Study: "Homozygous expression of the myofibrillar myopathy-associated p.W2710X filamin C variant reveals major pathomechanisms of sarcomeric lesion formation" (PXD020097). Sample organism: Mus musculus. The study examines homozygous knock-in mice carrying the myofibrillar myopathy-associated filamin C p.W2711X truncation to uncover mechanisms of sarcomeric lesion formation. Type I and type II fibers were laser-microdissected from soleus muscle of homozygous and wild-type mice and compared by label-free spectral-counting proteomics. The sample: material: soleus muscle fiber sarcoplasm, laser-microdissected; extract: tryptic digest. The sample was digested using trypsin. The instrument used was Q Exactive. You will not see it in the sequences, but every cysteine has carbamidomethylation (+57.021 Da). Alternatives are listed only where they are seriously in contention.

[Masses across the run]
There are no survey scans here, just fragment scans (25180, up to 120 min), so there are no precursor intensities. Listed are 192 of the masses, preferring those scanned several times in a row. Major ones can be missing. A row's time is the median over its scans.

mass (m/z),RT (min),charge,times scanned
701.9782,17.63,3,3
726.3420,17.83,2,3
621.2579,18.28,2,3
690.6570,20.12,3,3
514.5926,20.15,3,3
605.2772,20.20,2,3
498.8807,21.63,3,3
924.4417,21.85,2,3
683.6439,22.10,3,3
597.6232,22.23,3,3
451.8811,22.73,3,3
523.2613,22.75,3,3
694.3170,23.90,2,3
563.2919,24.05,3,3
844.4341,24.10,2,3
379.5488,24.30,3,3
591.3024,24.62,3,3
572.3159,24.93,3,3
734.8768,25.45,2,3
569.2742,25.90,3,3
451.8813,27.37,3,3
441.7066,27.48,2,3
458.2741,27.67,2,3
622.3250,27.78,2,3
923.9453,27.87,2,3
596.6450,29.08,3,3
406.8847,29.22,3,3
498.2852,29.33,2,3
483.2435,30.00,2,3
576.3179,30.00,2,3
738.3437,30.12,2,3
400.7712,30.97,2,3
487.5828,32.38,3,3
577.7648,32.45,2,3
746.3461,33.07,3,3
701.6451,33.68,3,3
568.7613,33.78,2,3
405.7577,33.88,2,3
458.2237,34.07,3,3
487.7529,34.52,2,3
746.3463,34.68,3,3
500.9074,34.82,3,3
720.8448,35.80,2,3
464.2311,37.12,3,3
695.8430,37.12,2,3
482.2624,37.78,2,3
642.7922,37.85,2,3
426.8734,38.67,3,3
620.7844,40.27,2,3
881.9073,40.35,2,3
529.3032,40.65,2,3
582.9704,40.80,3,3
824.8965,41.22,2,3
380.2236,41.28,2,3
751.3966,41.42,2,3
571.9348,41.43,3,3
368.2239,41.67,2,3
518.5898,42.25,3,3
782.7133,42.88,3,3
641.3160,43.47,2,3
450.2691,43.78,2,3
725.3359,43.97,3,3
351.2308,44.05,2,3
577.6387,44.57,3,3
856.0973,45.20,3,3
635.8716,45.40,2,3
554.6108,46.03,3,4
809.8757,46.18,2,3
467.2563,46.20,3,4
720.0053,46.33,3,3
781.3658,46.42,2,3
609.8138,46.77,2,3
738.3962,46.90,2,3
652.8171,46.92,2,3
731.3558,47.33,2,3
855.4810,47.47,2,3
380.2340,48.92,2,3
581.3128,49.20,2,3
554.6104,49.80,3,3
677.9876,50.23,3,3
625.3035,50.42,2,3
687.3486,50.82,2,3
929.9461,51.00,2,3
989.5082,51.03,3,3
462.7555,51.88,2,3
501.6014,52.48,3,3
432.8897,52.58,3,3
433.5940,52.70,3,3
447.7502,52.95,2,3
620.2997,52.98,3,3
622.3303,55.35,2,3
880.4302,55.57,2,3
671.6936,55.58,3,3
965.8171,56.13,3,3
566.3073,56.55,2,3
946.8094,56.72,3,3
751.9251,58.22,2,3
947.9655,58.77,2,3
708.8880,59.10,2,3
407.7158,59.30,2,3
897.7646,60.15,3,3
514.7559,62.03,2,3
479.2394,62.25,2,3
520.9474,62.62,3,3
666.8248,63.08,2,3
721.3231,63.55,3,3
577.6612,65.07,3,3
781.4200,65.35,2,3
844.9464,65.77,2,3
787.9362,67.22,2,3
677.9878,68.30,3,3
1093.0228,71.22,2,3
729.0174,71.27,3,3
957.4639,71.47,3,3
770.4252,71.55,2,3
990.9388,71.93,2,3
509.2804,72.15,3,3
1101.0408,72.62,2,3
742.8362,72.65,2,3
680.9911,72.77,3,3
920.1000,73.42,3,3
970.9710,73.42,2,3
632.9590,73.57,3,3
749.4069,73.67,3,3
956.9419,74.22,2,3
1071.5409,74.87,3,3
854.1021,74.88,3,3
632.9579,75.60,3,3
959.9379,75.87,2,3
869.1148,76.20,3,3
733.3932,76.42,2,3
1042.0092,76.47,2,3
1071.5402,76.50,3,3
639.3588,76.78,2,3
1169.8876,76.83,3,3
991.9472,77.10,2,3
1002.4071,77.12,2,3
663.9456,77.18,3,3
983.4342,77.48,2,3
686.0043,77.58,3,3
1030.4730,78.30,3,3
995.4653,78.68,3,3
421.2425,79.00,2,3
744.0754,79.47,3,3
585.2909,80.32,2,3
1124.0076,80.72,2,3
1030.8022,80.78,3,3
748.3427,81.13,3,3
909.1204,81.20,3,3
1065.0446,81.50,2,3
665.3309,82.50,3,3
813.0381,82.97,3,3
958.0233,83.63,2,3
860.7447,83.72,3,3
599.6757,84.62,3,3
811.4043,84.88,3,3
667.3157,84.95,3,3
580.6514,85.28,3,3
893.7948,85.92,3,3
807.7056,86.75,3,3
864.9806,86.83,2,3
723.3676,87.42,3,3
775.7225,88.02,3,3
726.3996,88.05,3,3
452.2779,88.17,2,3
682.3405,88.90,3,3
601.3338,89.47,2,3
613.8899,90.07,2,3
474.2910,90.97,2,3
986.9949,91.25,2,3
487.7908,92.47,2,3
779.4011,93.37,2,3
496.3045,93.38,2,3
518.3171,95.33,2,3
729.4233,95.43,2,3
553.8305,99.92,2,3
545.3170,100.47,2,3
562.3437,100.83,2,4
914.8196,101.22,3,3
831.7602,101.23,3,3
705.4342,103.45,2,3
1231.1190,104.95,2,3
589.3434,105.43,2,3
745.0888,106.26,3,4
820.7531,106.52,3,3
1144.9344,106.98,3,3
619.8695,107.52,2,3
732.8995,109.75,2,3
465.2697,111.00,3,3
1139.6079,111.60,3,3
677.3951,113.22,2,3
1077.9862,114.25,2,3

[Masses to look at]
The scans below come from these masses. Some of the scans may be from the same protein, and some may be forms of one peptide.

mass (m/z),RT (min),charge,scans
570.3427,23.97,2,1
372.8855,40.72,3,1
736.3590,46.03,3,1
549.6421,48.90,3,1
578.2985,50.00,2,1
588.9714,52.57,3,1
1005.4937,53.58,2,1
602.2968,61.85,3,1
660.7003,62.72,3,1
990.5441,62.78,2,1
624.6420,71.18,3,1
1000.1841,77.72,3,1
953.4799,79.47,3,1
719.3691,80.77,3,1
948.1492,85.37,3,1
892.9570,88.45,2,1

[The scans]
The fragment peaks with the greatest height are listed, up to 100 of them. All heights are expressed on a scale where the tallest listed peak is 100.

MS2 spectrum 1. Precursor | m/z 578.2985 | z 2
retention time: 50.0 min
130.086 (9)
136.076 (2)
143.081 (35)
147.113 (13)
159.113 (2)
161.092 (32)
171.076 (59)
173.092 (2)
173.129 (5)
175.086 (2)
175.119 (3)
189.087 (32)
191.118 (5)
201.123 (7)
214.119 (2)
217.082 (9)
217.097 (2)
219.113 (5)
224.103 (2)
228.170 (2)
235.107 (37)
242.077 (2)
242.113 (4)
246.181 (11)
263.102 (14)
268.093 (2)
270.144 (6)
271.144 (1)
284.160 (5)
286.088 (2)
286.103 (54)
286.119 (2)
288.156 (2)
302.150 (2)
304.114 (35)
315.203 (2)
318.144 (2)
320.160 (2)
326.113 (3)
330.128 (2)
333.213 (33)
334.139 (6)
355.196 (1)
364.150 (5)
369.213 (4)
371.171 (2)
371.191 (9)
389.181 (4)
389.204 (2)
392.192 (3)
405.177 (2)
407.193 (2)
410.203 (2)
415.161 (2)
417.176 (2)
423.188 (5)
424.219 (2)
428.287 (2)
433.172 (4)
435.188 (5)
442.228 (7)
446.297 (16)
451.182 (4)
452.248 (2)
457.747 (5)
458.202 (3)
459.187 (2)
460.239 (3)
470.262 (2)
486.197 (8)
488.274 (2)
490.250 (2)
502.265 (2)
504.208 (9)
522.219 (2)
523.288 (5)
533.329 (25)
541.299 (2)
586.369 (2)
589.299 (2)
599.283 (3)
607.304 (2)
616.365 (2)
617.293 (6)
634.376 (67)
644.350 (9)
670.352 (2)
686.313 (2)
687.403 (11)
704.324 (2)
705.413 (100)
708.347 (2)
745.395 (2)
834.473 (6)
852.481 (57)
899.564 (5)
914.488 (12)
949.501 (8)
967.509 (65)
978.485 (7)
What each peak is:
  147.113 y1 +K
  246.181 y2 +V
  333.213 y3 +S
  446.297 y4 +L
  533.329 y5 +S
  634.376 y6 +T
  705.413 y7 +A
  852.481 y8 +F
  967.509 y9 +D
  189.087 b2 +ST
  304.114 b3 +D
  451.182 b4 +F
  522.219 b5 +A
  130.086 y1-NH3
  228.170 y2-H2O
  315.203 y3-H2O
  428.287 y4-H2O
  616.365 y6-H2O
  687.403 y7-H2O
  834.473 y8-H2O
  949.501 y9-H2O
  171.076 b2-H2O
  286.103 b3-H2O
  433.172 b4-H2O
  504.208 b5-H2O
  161.092 a2
  423.188 a4
  173.092 internal-AT
  173.129 internal-SL-CO
  191.118 internal-FA-CO
  201.123 internal-SL
  217.082 internal-TD
  219.113 internal-FA
  235.107 internal-DF-CO
  263.102 internal-DF
  270.144 internal-SLS-H2O
  288.156 internal-SLS
  302.150 internal-FAT-H2O
  320.160 internal-FAT
  334.139 internal-DFA
  364.150 internal-TDF
  389.204 internal-TSLS
  407.193 internal-FATS
  435.188 internal-TDFA
Suggested sequence: STDFATSLSVK
P(correct): 99%
From: Titin (Ttn, A2ASS6)

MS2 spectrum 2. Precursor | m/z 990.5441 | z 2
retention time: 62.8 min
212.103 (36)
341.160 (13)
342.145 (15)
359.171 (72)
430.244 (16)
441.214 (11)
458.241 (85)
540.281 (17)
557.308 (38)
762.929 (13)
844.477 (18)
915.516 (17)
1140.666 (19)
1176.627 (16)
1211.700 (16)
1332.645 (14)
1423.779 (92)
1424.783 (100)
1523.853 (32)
What each peak is:
  844.477 y8
  915.516 y9 +A
  1140.666 y11 +PK
  1211.700 y12 +A
  1423.779 y14 +PD
  212.103 b2 +NP
  359.171 b3 +F
  458.241 b4 +V
  557.308 b5 +V
  341.160 b3-H2O
  342.145 b3-NH3
  441.214 b4-NH3
  540.281 b5-NH3
  430.244 a4
  1424.783 y14 M+1
Suggested sequence: NPFVVPDAPKAPEVTAVTK
P(correct): 90%
From: Titin (Ttn, A2ASS6)

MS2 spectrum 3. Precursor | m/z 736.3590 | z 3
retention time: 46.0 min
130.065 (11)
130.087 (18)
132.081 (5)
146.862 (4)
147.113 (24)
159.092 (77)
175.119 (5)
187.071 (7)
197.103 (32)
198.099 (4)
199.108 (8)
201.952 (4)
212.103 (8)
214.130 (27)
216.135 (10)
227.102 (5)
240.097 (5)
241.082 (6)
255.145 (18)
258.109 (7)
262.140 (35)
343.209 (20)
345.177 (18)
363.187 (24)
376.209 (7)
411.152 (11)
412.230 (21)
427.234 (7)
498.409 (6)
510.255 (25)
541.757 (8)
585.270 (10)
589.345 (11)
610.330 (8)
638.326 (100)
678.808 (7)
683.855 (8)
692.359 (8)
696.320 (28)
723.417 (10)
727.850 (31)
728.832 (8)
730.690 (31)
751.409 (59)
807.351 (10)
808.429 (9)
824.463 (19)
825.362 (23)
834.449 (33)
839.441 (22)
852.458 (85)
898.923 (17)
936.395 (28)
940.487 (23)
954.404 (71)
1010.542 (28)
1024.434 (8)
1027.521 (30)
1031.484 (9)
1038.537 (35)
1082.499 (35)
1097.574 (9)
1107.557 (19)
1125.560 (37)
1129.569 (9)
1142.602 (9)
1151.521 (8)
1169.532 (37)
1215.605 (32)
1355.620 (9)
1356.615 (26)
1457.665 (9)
What each peak is:
  147.113 y1 +K
  262.140 y2 +D
  363.187 y3 +T
  510.255 y4 +F
  696.320 y6 +GE
  825.362 y7 +E
  954.404 y8 +E
  1082.499 y9 +K
  541.757 y9(2+)
  1169.532 y10 +S
  585.270 y10(2+)
  1355.620 y11 +W
  728.832 y12(2+) +T
  214.130 b2 +GR
  412.230 b4 +PT
  255.145 b5(2+) +P
  638.326 b6 +E
  751.409 b7 +I
  376.209 b7(2+)
  852.458 b8 +T
  1038.537 b9 +W
  1125.560 b10 +S
  130.087 y1-NH3
  345.177 y3-H2O
  807.351 y7-H2O
  936.395 y8-H2O
  1151.521 y10-H2O
  197.103 b2-NH3
  834.449 b8-H2O
  1107.557 b10-H2O
  610.330 a6
  723.417 a7
  824.463 a8
  1010.542 a9
  1097.574 a10
  730.690 parent-NH3(3+)
  187.071 internal-EG
  199.108 internal-PT
  216.135 internal-SK
  227.102 internal-PE
  159.092 W immonium
Suggested sequence: GRPTPEITWSKEEGEFTDK
P(correct): 99%
From: Titin (Ttn, A2ASS6)

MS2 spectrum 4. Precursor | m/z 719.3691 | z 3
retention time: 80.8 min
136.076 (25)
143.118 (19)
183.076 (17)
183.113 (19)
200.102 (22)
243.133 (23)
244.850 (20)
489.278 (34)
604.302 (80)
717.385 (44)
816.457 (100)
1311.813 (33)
What each peak is:
  489.278 y4
  604.302 y5 +D
  717.385 y6 +I
  816.457 y7 +V
  200.102 b2 +AQ
  183.076 b2-NH3
  243.133 internal-IE
  136.076 Y immonium
Suggested sequence: AQIEVTSSYTM(+15.99)LVIDNVTR
P(correct): 90%
From: Titin (Ttn, A2ASS6)

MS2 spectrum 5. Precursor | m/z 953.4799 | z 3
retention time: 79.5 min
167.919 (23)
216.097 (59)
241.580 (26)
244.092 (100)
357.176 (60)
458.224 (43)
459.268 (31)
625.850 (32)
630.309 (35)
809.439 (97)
What each peak is:
  809.439 y7
  244.092 b2 +NE
  357.176 b3 +I
  458.224 b4 +T
  216.097 a2
Suggested sequence: NEITLQWTKPVYDGGSM(+15.99)ITGYIVEK
P(correct): 60%
From: Titin (Ttn, A2ASS6), if the peptide is right

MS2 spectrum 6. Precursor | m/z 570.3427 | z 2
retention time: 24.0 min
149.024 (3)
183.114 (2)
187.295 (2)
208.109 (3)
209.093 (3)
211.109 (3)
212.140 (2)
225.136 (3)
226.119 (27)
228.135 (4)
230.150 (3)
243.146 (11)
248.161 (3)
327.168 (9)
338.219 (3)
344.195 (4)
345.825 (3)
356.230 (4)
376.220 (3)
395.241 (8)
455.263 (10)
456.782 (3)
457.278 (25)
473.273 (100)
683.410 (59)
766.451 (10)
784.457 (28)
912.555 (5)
What each peak is:
  248.161 y2 +TK
  376.220 y3 +Q
  473.273 y4 +P
  683.410 y6 +PI
  784.457 y7 +T
  912.555 y8 +K
  456.782 y8(2+)
  228.135 b2 +LN
  356.230 b3 +K
  457.278 b4 +T
  230.150 y2-H2O
  455.263 y4-H2O
  766.451 y7-H2O
  211.109 b2-NH3
  338.219 b3-H2O
  226.119 internal-PQ
  243.146 internal-NK
  327.168 internal-PQT
  344.195 internal-NKT
Suggested sequence: LNKTPIPQTK
P(correct): 99%
From: Titin (Ttn, A2ASS6)

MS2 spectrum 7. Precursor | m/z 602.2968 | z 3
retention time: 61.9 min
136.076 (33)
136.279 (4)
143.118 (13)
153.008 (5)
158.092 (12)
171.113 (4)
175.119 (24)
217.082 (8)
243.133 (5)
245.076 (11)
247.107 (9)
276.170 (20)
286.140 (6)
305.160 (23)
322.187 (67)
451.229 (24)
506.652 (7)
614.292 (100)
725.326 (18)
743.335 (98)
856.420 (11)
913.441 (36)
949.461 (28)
What each peak is:
  175.119 y1 +R
  322.187 y2 +F
  451.229 y3 +E
  614.292 y4 +Y
  743.335 y5 +E
  856.420 y6 +L
  913.441 y7 +G
  276.170 b2 +FK
  949.461 b9
  158.092 y1-NH3
  305.160 y2-NH3
  725.326 y5-H2O
  143.118 internal-GL-CO
  171.113 internal-GL
  217.082 internal-DE-CO
  243.133 internal-LE
  245.076 internal-DE
  286.140 internal-GLD
  136.076 Y immonium
Suggested sequence: FKTTGLDEGLEYEFR
P(correct): 99%
From: Titin (Ttn, A2ASS6)

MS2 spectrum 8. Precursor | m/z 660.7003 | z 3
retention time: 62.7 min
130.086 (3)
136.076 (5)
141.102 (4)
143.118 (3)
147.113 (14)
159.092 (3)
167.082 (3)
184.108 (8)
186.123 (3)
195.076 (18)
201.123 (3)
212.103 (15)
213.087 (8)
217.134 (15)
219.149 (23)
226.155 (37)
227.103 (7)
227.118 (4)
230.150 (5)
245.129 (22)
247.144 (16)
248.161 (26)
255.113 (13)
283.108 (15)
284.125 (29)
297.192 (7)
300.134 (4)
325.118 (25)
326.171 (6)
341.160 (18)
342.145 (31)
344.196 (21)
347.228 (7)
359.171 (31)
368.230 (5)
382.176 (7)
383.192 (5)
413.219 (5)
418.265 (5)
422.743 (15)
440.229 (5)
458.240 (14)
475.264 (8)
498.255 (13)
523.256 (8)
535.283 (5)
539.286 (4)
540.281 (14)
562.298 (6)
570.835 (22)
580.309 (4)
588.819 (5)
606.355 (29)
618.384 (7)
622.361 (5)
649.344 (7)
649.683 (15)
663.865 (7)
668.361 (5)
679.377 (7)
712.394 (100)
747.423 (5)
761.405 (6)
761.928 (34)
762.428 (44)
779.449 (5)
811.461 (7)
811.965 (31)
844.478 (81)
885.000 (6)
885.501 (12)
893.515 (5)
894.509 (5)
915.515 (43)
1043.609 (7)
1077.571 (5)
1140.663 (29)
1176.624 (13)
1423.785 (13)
The same neutral mass as scan 2, in a different charge state and at about the same time. Shared peaks include that scan's b2, b3, b4, y8, y9, y11 and y14.
What each peak is:
  147.113 y1 +K
  248.161 y2 +T
  347.228 y3 +V
  418.265 y4 +A
  618.384 y6 +VT
  747.423 y7 +E
  844.478 y8 +P
  422.743 y8(2+)
  915.515 y9 +A
  1043.609 y10 +K
  1140.663 y11 +P
  570.835 y11(2+)
  606.355 y12(2+) +A
  663.865 y13(2+) +D
  1423.785 y14 +P
  712.394 y14(2+)
  761.928 y15(2+) +V
  811.461 y16(2+) +V
  885.000 y17(2+) +F
  212.103 b2 +NP
  359.171 b3 +F
  458.240 b4 +V
  130.086 y1-NH3
  230.150 y2-H2O
  201.123 y4-NH3(2+)
  195.076 b2-NH3
  341.160 b3-H2O
  342.145 b3-NH3
  440.229 b4-H2O
  540.281 b5-NH3
  184.108 a2
  213.087 internal-PD
  217.134 internal-PF-CO
  219.149 internal-FV-CO
  226.155 internal-PK
  227.103 internal-PE
  245.129 internal-PF
  247.144 internal-FV
  284.125 internal-PDA
  297.192 internal-APK
  326.171 internal-PEV
  344.196 internal-PFV
  368.230 internal-APKA
  383.192 internal-VPDA
  498.255 internal-PEVTA
  580.309 internal-PDAPKA
  762.428 y15(2+) M+1
  885.501 y17(2+) M+1
Suggested sequence: NPFVVPDAPKAPEVTAVTK
P(correct): 99%
From: Titin (Ttn, A2ASS6)

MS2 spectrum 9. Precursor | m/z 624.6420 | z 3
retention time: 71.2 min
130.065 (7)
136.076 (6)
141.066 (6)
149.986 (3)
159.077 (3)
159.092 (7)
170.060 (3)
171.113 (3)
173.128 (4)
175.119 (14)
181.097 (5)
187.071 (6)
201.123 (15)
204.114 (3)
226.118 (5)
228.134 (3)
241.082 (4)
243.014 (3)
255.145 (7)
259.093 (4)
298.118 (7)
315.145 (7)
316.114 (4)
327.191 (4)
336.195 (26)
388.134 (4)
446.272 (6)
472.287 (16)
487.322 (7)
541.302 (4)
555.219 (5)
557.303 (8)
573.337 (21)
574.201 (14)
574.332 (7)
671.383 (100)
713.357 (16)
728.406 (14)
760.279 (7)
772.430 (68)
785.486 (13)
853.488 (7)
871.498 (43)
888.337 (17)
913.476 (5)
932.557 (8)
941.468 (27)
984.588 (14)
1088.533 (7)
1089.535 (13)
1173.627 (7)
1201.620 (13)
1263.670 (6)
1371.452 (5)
What each peak is:
  175.119 y1 +R
  446.272 y4 +TGL
  574.332 y5 +Q
  671.383 y6 +P
  336.195 y6(2+)
  772.430 y7 +T
  871.498 y8 +V
  984.588 y9 +I
  187.071 b2 +AD
  316.114 b3 +E
  574.201 b5 +EE
  760.279 b6 +W
  888.337 b7 +Q
  557.303 y5-NH3
  327.191 y6-H2O(2+)
  853.488 y8-H2O
  159.077 a2
  171.113 internal-GL
  173.128 internal-VT-CO
  201.123 internal-VT
  226.118 internal-PQ
  241.082 internal-EE-H2O
  259.093 internal-EE
  315.145 internal-WQ
  388.134 internal-EEE
  159.092 W immonium
Suggested sequence: ADEEEWQIVTPQTGLR
P(correct): 99%
From: Titin (Ttn, A2ASS6)

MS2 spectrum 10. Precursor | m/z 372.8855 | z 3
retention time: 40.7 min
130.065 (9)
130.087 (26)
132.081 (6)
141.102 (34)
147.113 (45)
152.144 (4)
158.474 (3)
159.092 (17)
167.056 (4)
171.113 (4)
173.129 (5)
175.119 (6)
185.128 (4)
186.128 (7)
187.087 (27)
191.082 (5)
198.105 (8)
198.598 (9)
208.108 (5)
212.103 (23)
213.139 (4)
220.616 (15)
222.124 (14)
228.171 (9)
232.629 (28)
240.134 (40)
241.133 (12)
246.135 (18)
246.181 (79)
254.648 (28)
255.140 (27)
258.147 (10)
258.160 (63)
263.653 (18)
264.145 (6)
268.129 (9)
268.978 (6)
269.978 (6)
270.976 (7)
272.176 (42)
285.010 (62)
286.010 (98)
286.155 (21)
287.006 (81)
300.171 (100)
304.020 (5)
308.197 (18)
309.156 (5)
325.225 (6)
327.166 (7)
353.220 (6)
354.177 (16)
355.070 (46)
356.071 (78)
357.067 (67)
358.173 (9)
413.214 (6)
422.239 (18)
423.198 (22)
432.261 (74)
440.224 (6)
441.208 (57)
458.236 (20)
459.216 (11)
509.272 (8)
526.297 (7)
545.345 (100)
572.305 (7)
What each peak is:
  147.113 y1 +K
  246.181 y2 +V
  432.261 y3 +W
  545.345 y4 +L
  258.147 b2 +EK
  459.216 b4 +NS
  572.305 b5 +I
  130.087 y1-NH3
  228.171 y2-H2O
  240.134 b2-H2O
  354.177 b3-H2O
  441.208 b4-H2O
  159.092 W immonium
Suggested sequence: EKNSILWVK
P(correct): 99%
From: Titin (Ttn, A2ASS6)

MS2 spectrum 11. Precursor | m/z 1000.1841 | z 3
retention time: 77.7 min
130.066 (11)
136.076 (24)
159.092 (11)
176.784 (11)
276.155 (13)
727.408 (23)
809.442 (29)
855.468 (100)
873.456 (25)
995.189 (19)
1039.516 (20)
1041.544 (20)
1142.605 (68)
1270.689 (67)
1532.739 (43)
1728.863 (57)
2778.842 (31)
What each peak is:
  276.155 y2 +EK
  809.442 y7
  1532.739 y14
  1728.863 y16 +PV
  727.408 b6
  855.468 b7 +Q
  1041.544 b8 +W
  1142.605 b9 +T
  1270.689 b10 +K
  130.066 y2-NH3(2+)
  136.076 Y immonium
  159.092 W immonium
Suggested sequence: RNEITLQWTKPVYDGGSMITGYIVEK
P(correct): 90%
From: Titin (Ttn, A2ASS6)

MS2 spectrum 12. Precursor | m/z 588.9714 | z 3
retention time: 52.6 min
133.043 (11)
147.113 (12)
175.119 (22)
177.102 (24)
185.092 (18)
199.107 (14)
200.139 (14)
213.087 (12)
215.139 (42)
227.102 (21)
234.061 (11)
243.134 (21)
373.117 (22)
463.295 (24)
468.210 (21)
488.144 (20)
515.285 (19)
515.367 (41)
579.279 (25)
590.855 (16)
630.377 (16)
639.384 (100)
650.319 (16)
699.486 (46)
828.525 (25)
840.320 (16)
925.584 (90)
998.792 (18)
What each peak is:
  175.119 y1 +R
  515.367 y4 +IVK
  699.486 y6 +AI
  828.525 y7 +E
  925.584 y8 +P
  463.295 y8(2+)
  590.855 y11(2+) +PGT
  639.384 y12(2+) +P
  213.087 b2 +DP
  373.117 b3 +C
  488.144 b4 +D
  840.320 b8
  630.377 y12-H2O(2+)
  185.092 a2
  199.107 internal-TP
  227.102 internal-PE
  579.279 internal-PPGTPE
  133.043 C(cam) immonium
Suggested sequence: DPCDPPGTPEAIIVKR
P(correct): 98%
From: Titin (Ttn, A2ASS6)

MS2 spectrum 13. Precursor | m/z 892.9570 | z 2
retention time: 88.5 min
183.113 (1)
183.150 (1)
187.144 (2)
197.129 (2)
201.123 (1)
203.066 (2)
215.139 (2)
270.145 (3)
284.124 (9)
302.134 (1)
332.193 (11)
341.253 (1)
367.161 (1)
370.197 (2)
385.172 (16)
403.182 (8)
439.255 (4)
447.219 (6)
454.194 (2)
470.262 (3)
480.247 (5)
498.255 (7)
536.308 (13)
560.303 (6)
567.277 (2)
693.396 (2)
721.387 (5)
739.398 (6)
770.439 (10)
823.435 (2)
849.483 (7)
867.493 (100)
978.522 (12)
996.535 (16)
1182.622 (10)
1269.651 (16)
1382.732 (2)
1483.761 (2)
What each peak is:
  332.193 y4
  447.219 y5 +D
  560.303 y6 +I
  770.439 y8 +PL
  867.493 y9 +P
  996.535 y10 +E
  1182.622 y11 +W
  1269.651 y12 +S
  1382.732 y13 +L
  203.066 b2 +DS
  302.134 b3 +V
  403.182 b4 +T
  201.123 y2-NH3
  849.483 y9-H2O
  978.522 y10-H2O
  284.124 b3-H2O
  385.172 b4-H2O
  498.255 b5-H2O
  187.144 internal-TL-CO
  197.129 internal-TL-H2O
  215.139 internal-TL
  439.255 internal-PLID
  536.308 internal-PPLID
Suggested sequence: DSVTLSWEPPLIDGGAK
P(correct): 99%
From: Titin (Ttn, A2ASS6)

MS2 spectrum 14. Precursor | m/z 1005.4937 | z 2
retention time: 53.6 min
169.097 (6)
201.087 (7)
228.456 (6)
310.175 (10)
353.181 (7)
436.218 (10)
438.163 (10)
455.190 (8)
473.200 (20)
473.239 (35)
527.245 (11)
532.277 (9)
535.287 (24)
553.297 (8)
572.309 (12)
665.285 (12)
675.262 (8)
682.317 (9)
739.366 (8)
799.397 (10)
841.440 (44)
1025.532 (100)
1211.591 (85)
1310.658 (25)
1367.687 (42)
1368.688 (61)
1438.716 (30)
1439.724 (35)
What each peak is:
  310.175 y2 +YK
  473.239 y3 +Y
  572.309 y4 +V
  841.440 y7 +PAT
  1025.532 y9 +PS
  1211.591 y11 +GE
  1310.658 y12 +V
  1367.687 y13 +G
  1438.716 y14 +A
  799.397 b9
  169.097 b2-H2O
  682.317 b8-H2O
  201.087 internal-AE
  353.181 internal-PSPA
  527.245 internal-TVYY
  532.277 internal-PATVY
  553.297 internal-PSPATV
  1368.688 y13 M+1
  1439.724 y14 M+1
Suggested sequence: VSAENAAGVGEPSPATVYYK
P(correct): 90%
From: Titin (Ttn, A2ASS6)

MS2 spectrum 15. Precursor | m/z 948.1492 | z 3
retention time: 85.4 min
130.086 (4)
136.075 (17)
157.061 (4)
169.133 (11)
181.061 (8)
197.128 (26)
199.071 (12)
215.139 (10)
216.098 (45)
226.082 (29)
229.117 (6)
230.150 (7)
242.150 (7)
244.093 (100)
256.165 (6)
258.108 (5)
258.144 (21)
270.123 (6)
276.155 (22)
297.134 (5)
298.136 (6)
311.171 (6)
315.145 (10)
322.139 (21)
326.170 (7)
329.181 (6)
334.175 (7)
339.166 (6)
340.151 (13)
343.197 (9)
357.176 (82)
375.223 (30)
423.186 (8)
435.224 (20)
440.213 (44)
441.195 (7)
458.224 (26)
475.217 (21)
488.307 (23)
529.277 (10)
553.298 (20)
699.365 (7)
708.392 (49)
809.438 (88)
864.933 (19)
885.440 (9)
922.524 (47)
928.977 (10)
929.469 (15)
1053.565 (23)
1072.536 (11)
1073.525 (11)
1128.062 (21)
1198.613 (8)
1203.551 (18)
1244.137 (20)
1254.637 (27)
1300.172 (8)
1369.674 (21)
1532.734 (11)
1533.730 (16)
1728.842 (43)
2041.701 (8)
Compared with scan 11, this peptide measures about 156.10 Da lighter. The peaks in common include that scan's y2, y7, y14 and y16. Shifted by that mass: that scan's b7 to 699.365 (b6 here), b8 to 885.440 (b7 here).
What each peak is:
  276.155 y2 +EK
  375.223 y3 +V
  488.307 y4 +I
  708.392 y6 +GY
  809.438 y7 +T
  922.524 y8 +I
  1053.565 y9 +M
  1254.637 y12 +GGS
  1369.674 y13 +D
  1532.734 y14 +Y
  1728.842 y16 +PV
  864.933 y16(2+)
  928.977 y17(2+) +K
  1072.536 y19(2+) +WT
  1300.172 y23(2+)
  244.093 b2 +NE
  357.176 b3 +I
  458.224 b4 +T
  699.365 b6 +LQ
  885.440 b7 +W
  130.086 y1-NH3
  258.144 y2-H2O
  1128.062 y20-NH3(2+)
  226.082 b2-H2O
  339.166 b3-H2O
  340.151 b3-NH3
  440.213 b4-H2O
  441.195 b4-NH3
  553.298 b5-H2O
  216.098 a2
  329.181 a3
  169.133 internal-PV-CO
  197.128 internal-PV
  215.139 internal-IT
  229.117 internal-VE
  230.150 internal-TK
  242.150 internal-LQ
  315.145 internal-QW
  322.139 internal-TGY
  334.175 internal-GYI
  343.197 internal-TLQ
  435.224 internal-ITGY
  475.217 internal-PVYD
  529.277 internal-TLQW
  136.075 Y immonium
  1533.730 y14 M+1
Suggested sequence: NEITLQWTKPVYDGGSMITGYIVEK
P(correct): 99%
From: Titin (Ttn, A2ASS6)

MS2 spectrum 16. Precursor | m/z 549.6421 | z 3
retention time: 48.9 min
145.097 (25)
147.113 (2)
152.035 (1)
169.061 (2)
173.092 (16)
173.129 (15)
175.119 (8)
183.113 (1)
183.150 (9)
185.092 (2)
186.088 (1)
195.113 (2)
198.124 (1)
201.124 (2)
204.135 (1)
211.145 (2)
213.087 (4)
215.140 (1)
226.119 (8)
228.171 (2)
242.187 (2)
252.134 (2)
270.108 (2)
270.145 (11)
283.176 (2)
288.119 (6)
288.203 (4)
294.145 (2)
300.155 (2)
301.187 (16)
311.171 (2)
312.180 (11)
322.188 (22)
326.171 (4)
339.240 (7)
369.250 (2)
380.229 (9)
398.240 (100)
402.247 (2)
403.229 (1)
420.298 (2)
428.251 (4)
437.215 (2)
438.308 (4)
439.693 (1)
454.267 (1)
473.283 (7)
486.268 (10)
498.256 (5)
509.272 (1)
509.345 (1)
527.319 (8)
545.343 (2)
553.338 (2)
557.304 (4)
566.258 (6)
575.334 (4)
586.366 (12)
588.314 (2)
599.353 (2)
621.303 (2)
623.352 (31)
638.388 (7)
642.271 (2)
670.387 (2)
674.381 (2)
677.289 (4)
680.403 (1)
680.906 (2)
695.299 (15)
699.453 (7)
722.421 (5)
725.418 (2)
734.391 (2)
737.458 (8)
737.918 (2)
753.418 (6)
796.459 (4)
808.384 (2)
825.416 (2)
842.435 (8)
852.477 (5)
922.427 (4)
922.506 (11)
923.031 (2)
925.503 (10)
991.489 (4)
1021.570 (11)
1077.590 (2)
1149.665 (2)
What each peak is:
  147.113 y1 +K
  204.135 y2 +G
  301.187 y3 +P
  398.240 y4 +P
  623.352 y6 +PQ
  312.180 y6(2+)
  722.421 y7 +V
  922.506 y9 +AE
  1021.570 y10 +V
  1149.665 y11 +K
  575.334 y11(2+)
  680.403 y13(2+) +PI
  737.918 y14(2+) +D
  173.092 b2 +TA
  288.119 b3 +D
  498.256 b5 +PI
  725.418 b7 +KV
  796.459 b8 +A
  925.503 b9 +E
  283.176 y3-H2O
  380.229 y4-H2O
  509.272 y5-NH3
  270.108 b3-H2O
  145.097 a2
  183.150 internal-PI-CO
  185.092 internal-DP-CO
  195.113 internal-PP
  198.124 internal-PQ-CO
  211.145 internal-PI
  213.087 internal-DP
  226.119 internal-PQ
  228.171 internal-KV
  242.187 internal-IK
  252.134 internal-PPG
  300.155 internal-VAE
  326.171 internal-DPI
  339.240 internal-PIK
  428.251 internal-KVAE
  438.308 internal-PIKV
  454.267 internal-DPIK
  509.345 internal-PIKVA
  638.388 internal-PIKVAE
  680.906 y13(2+) M+1
Suggested sequence: TADPIKVAEVPQPPGK
P(correct): 99%
From: Titin (Ttn, A2ASS6)
Probable co-eluting peptide: KAGTQIENIEEDFR, 3+, precursor 550.61. Ions: y1 175.119, y2 322.188, y3 437.215, b5 486.268, y4 566.258, b6 599.353, y5 695.299, y6 808.384, b8 842.435, y7 922.427

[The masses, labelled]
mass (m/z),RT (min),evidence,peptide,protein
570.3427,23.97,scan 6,LNKTPIPQTK,Ttn
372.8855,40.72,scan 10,EKNSILWVK,Ttn
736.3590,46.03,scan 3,GRPTPEITWSKEEGEFTDK,Ttn
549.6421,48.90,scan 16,TADPIKVAEVPQPPGK,Ttn
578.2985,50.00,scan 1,STDFATSLSVK,Ttn
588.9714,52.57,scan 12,DPCDPPGTPEAIIVKR,Ttn
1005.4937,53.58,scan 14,VSAENAAGVGEPSPATVYYK,Ttn
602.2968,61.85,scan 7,FKTTGLDEGLEYEFR,Ttn
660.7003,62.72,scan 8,NPFVVPDAPKAPEVTAVTK,Ttn
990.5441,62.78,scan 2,NPFVVPDAPKAPEVTAVTK,Ttn
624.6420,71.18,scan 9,ADEEEWQIVTPQTGLR,Ttn
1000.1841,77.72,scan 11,RNEITLQWTKPVYDGGSMITGYIVEK,Ttn
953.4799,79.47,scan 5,NEITLQWTKPVYDGGSM(+15.99)ITGYIVEK (uncertain),"Ttn, if the peptide is right"
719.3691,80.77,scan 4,AQIEVTSSYTM(+15.99)LVIDNVTR,Ttn
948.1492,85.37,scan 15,NEITLQWTKPVYDGGSMITGYIVEK,Ttn
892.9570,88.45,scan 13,DSVTLSWEPPLIDGGAK,Ttn

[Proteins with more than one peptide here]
- Scans 1, 2, 3, 4, 6, 7, 8, 9, 10, 11, 12, 13, 14, 15 and 16: 14 peptides of Titin (Ttn, A2ASS6). These scans cover residues 24179-24188, 24383-24393, 24521-24539, 24910-24925, 25308-25348, 25682-25701, 25750-25765, 25839-25857, 26334-26342, 26353-26367, 26941-26959 and 27002-27018 of its 35213 residues. Scan 5 may belong here too.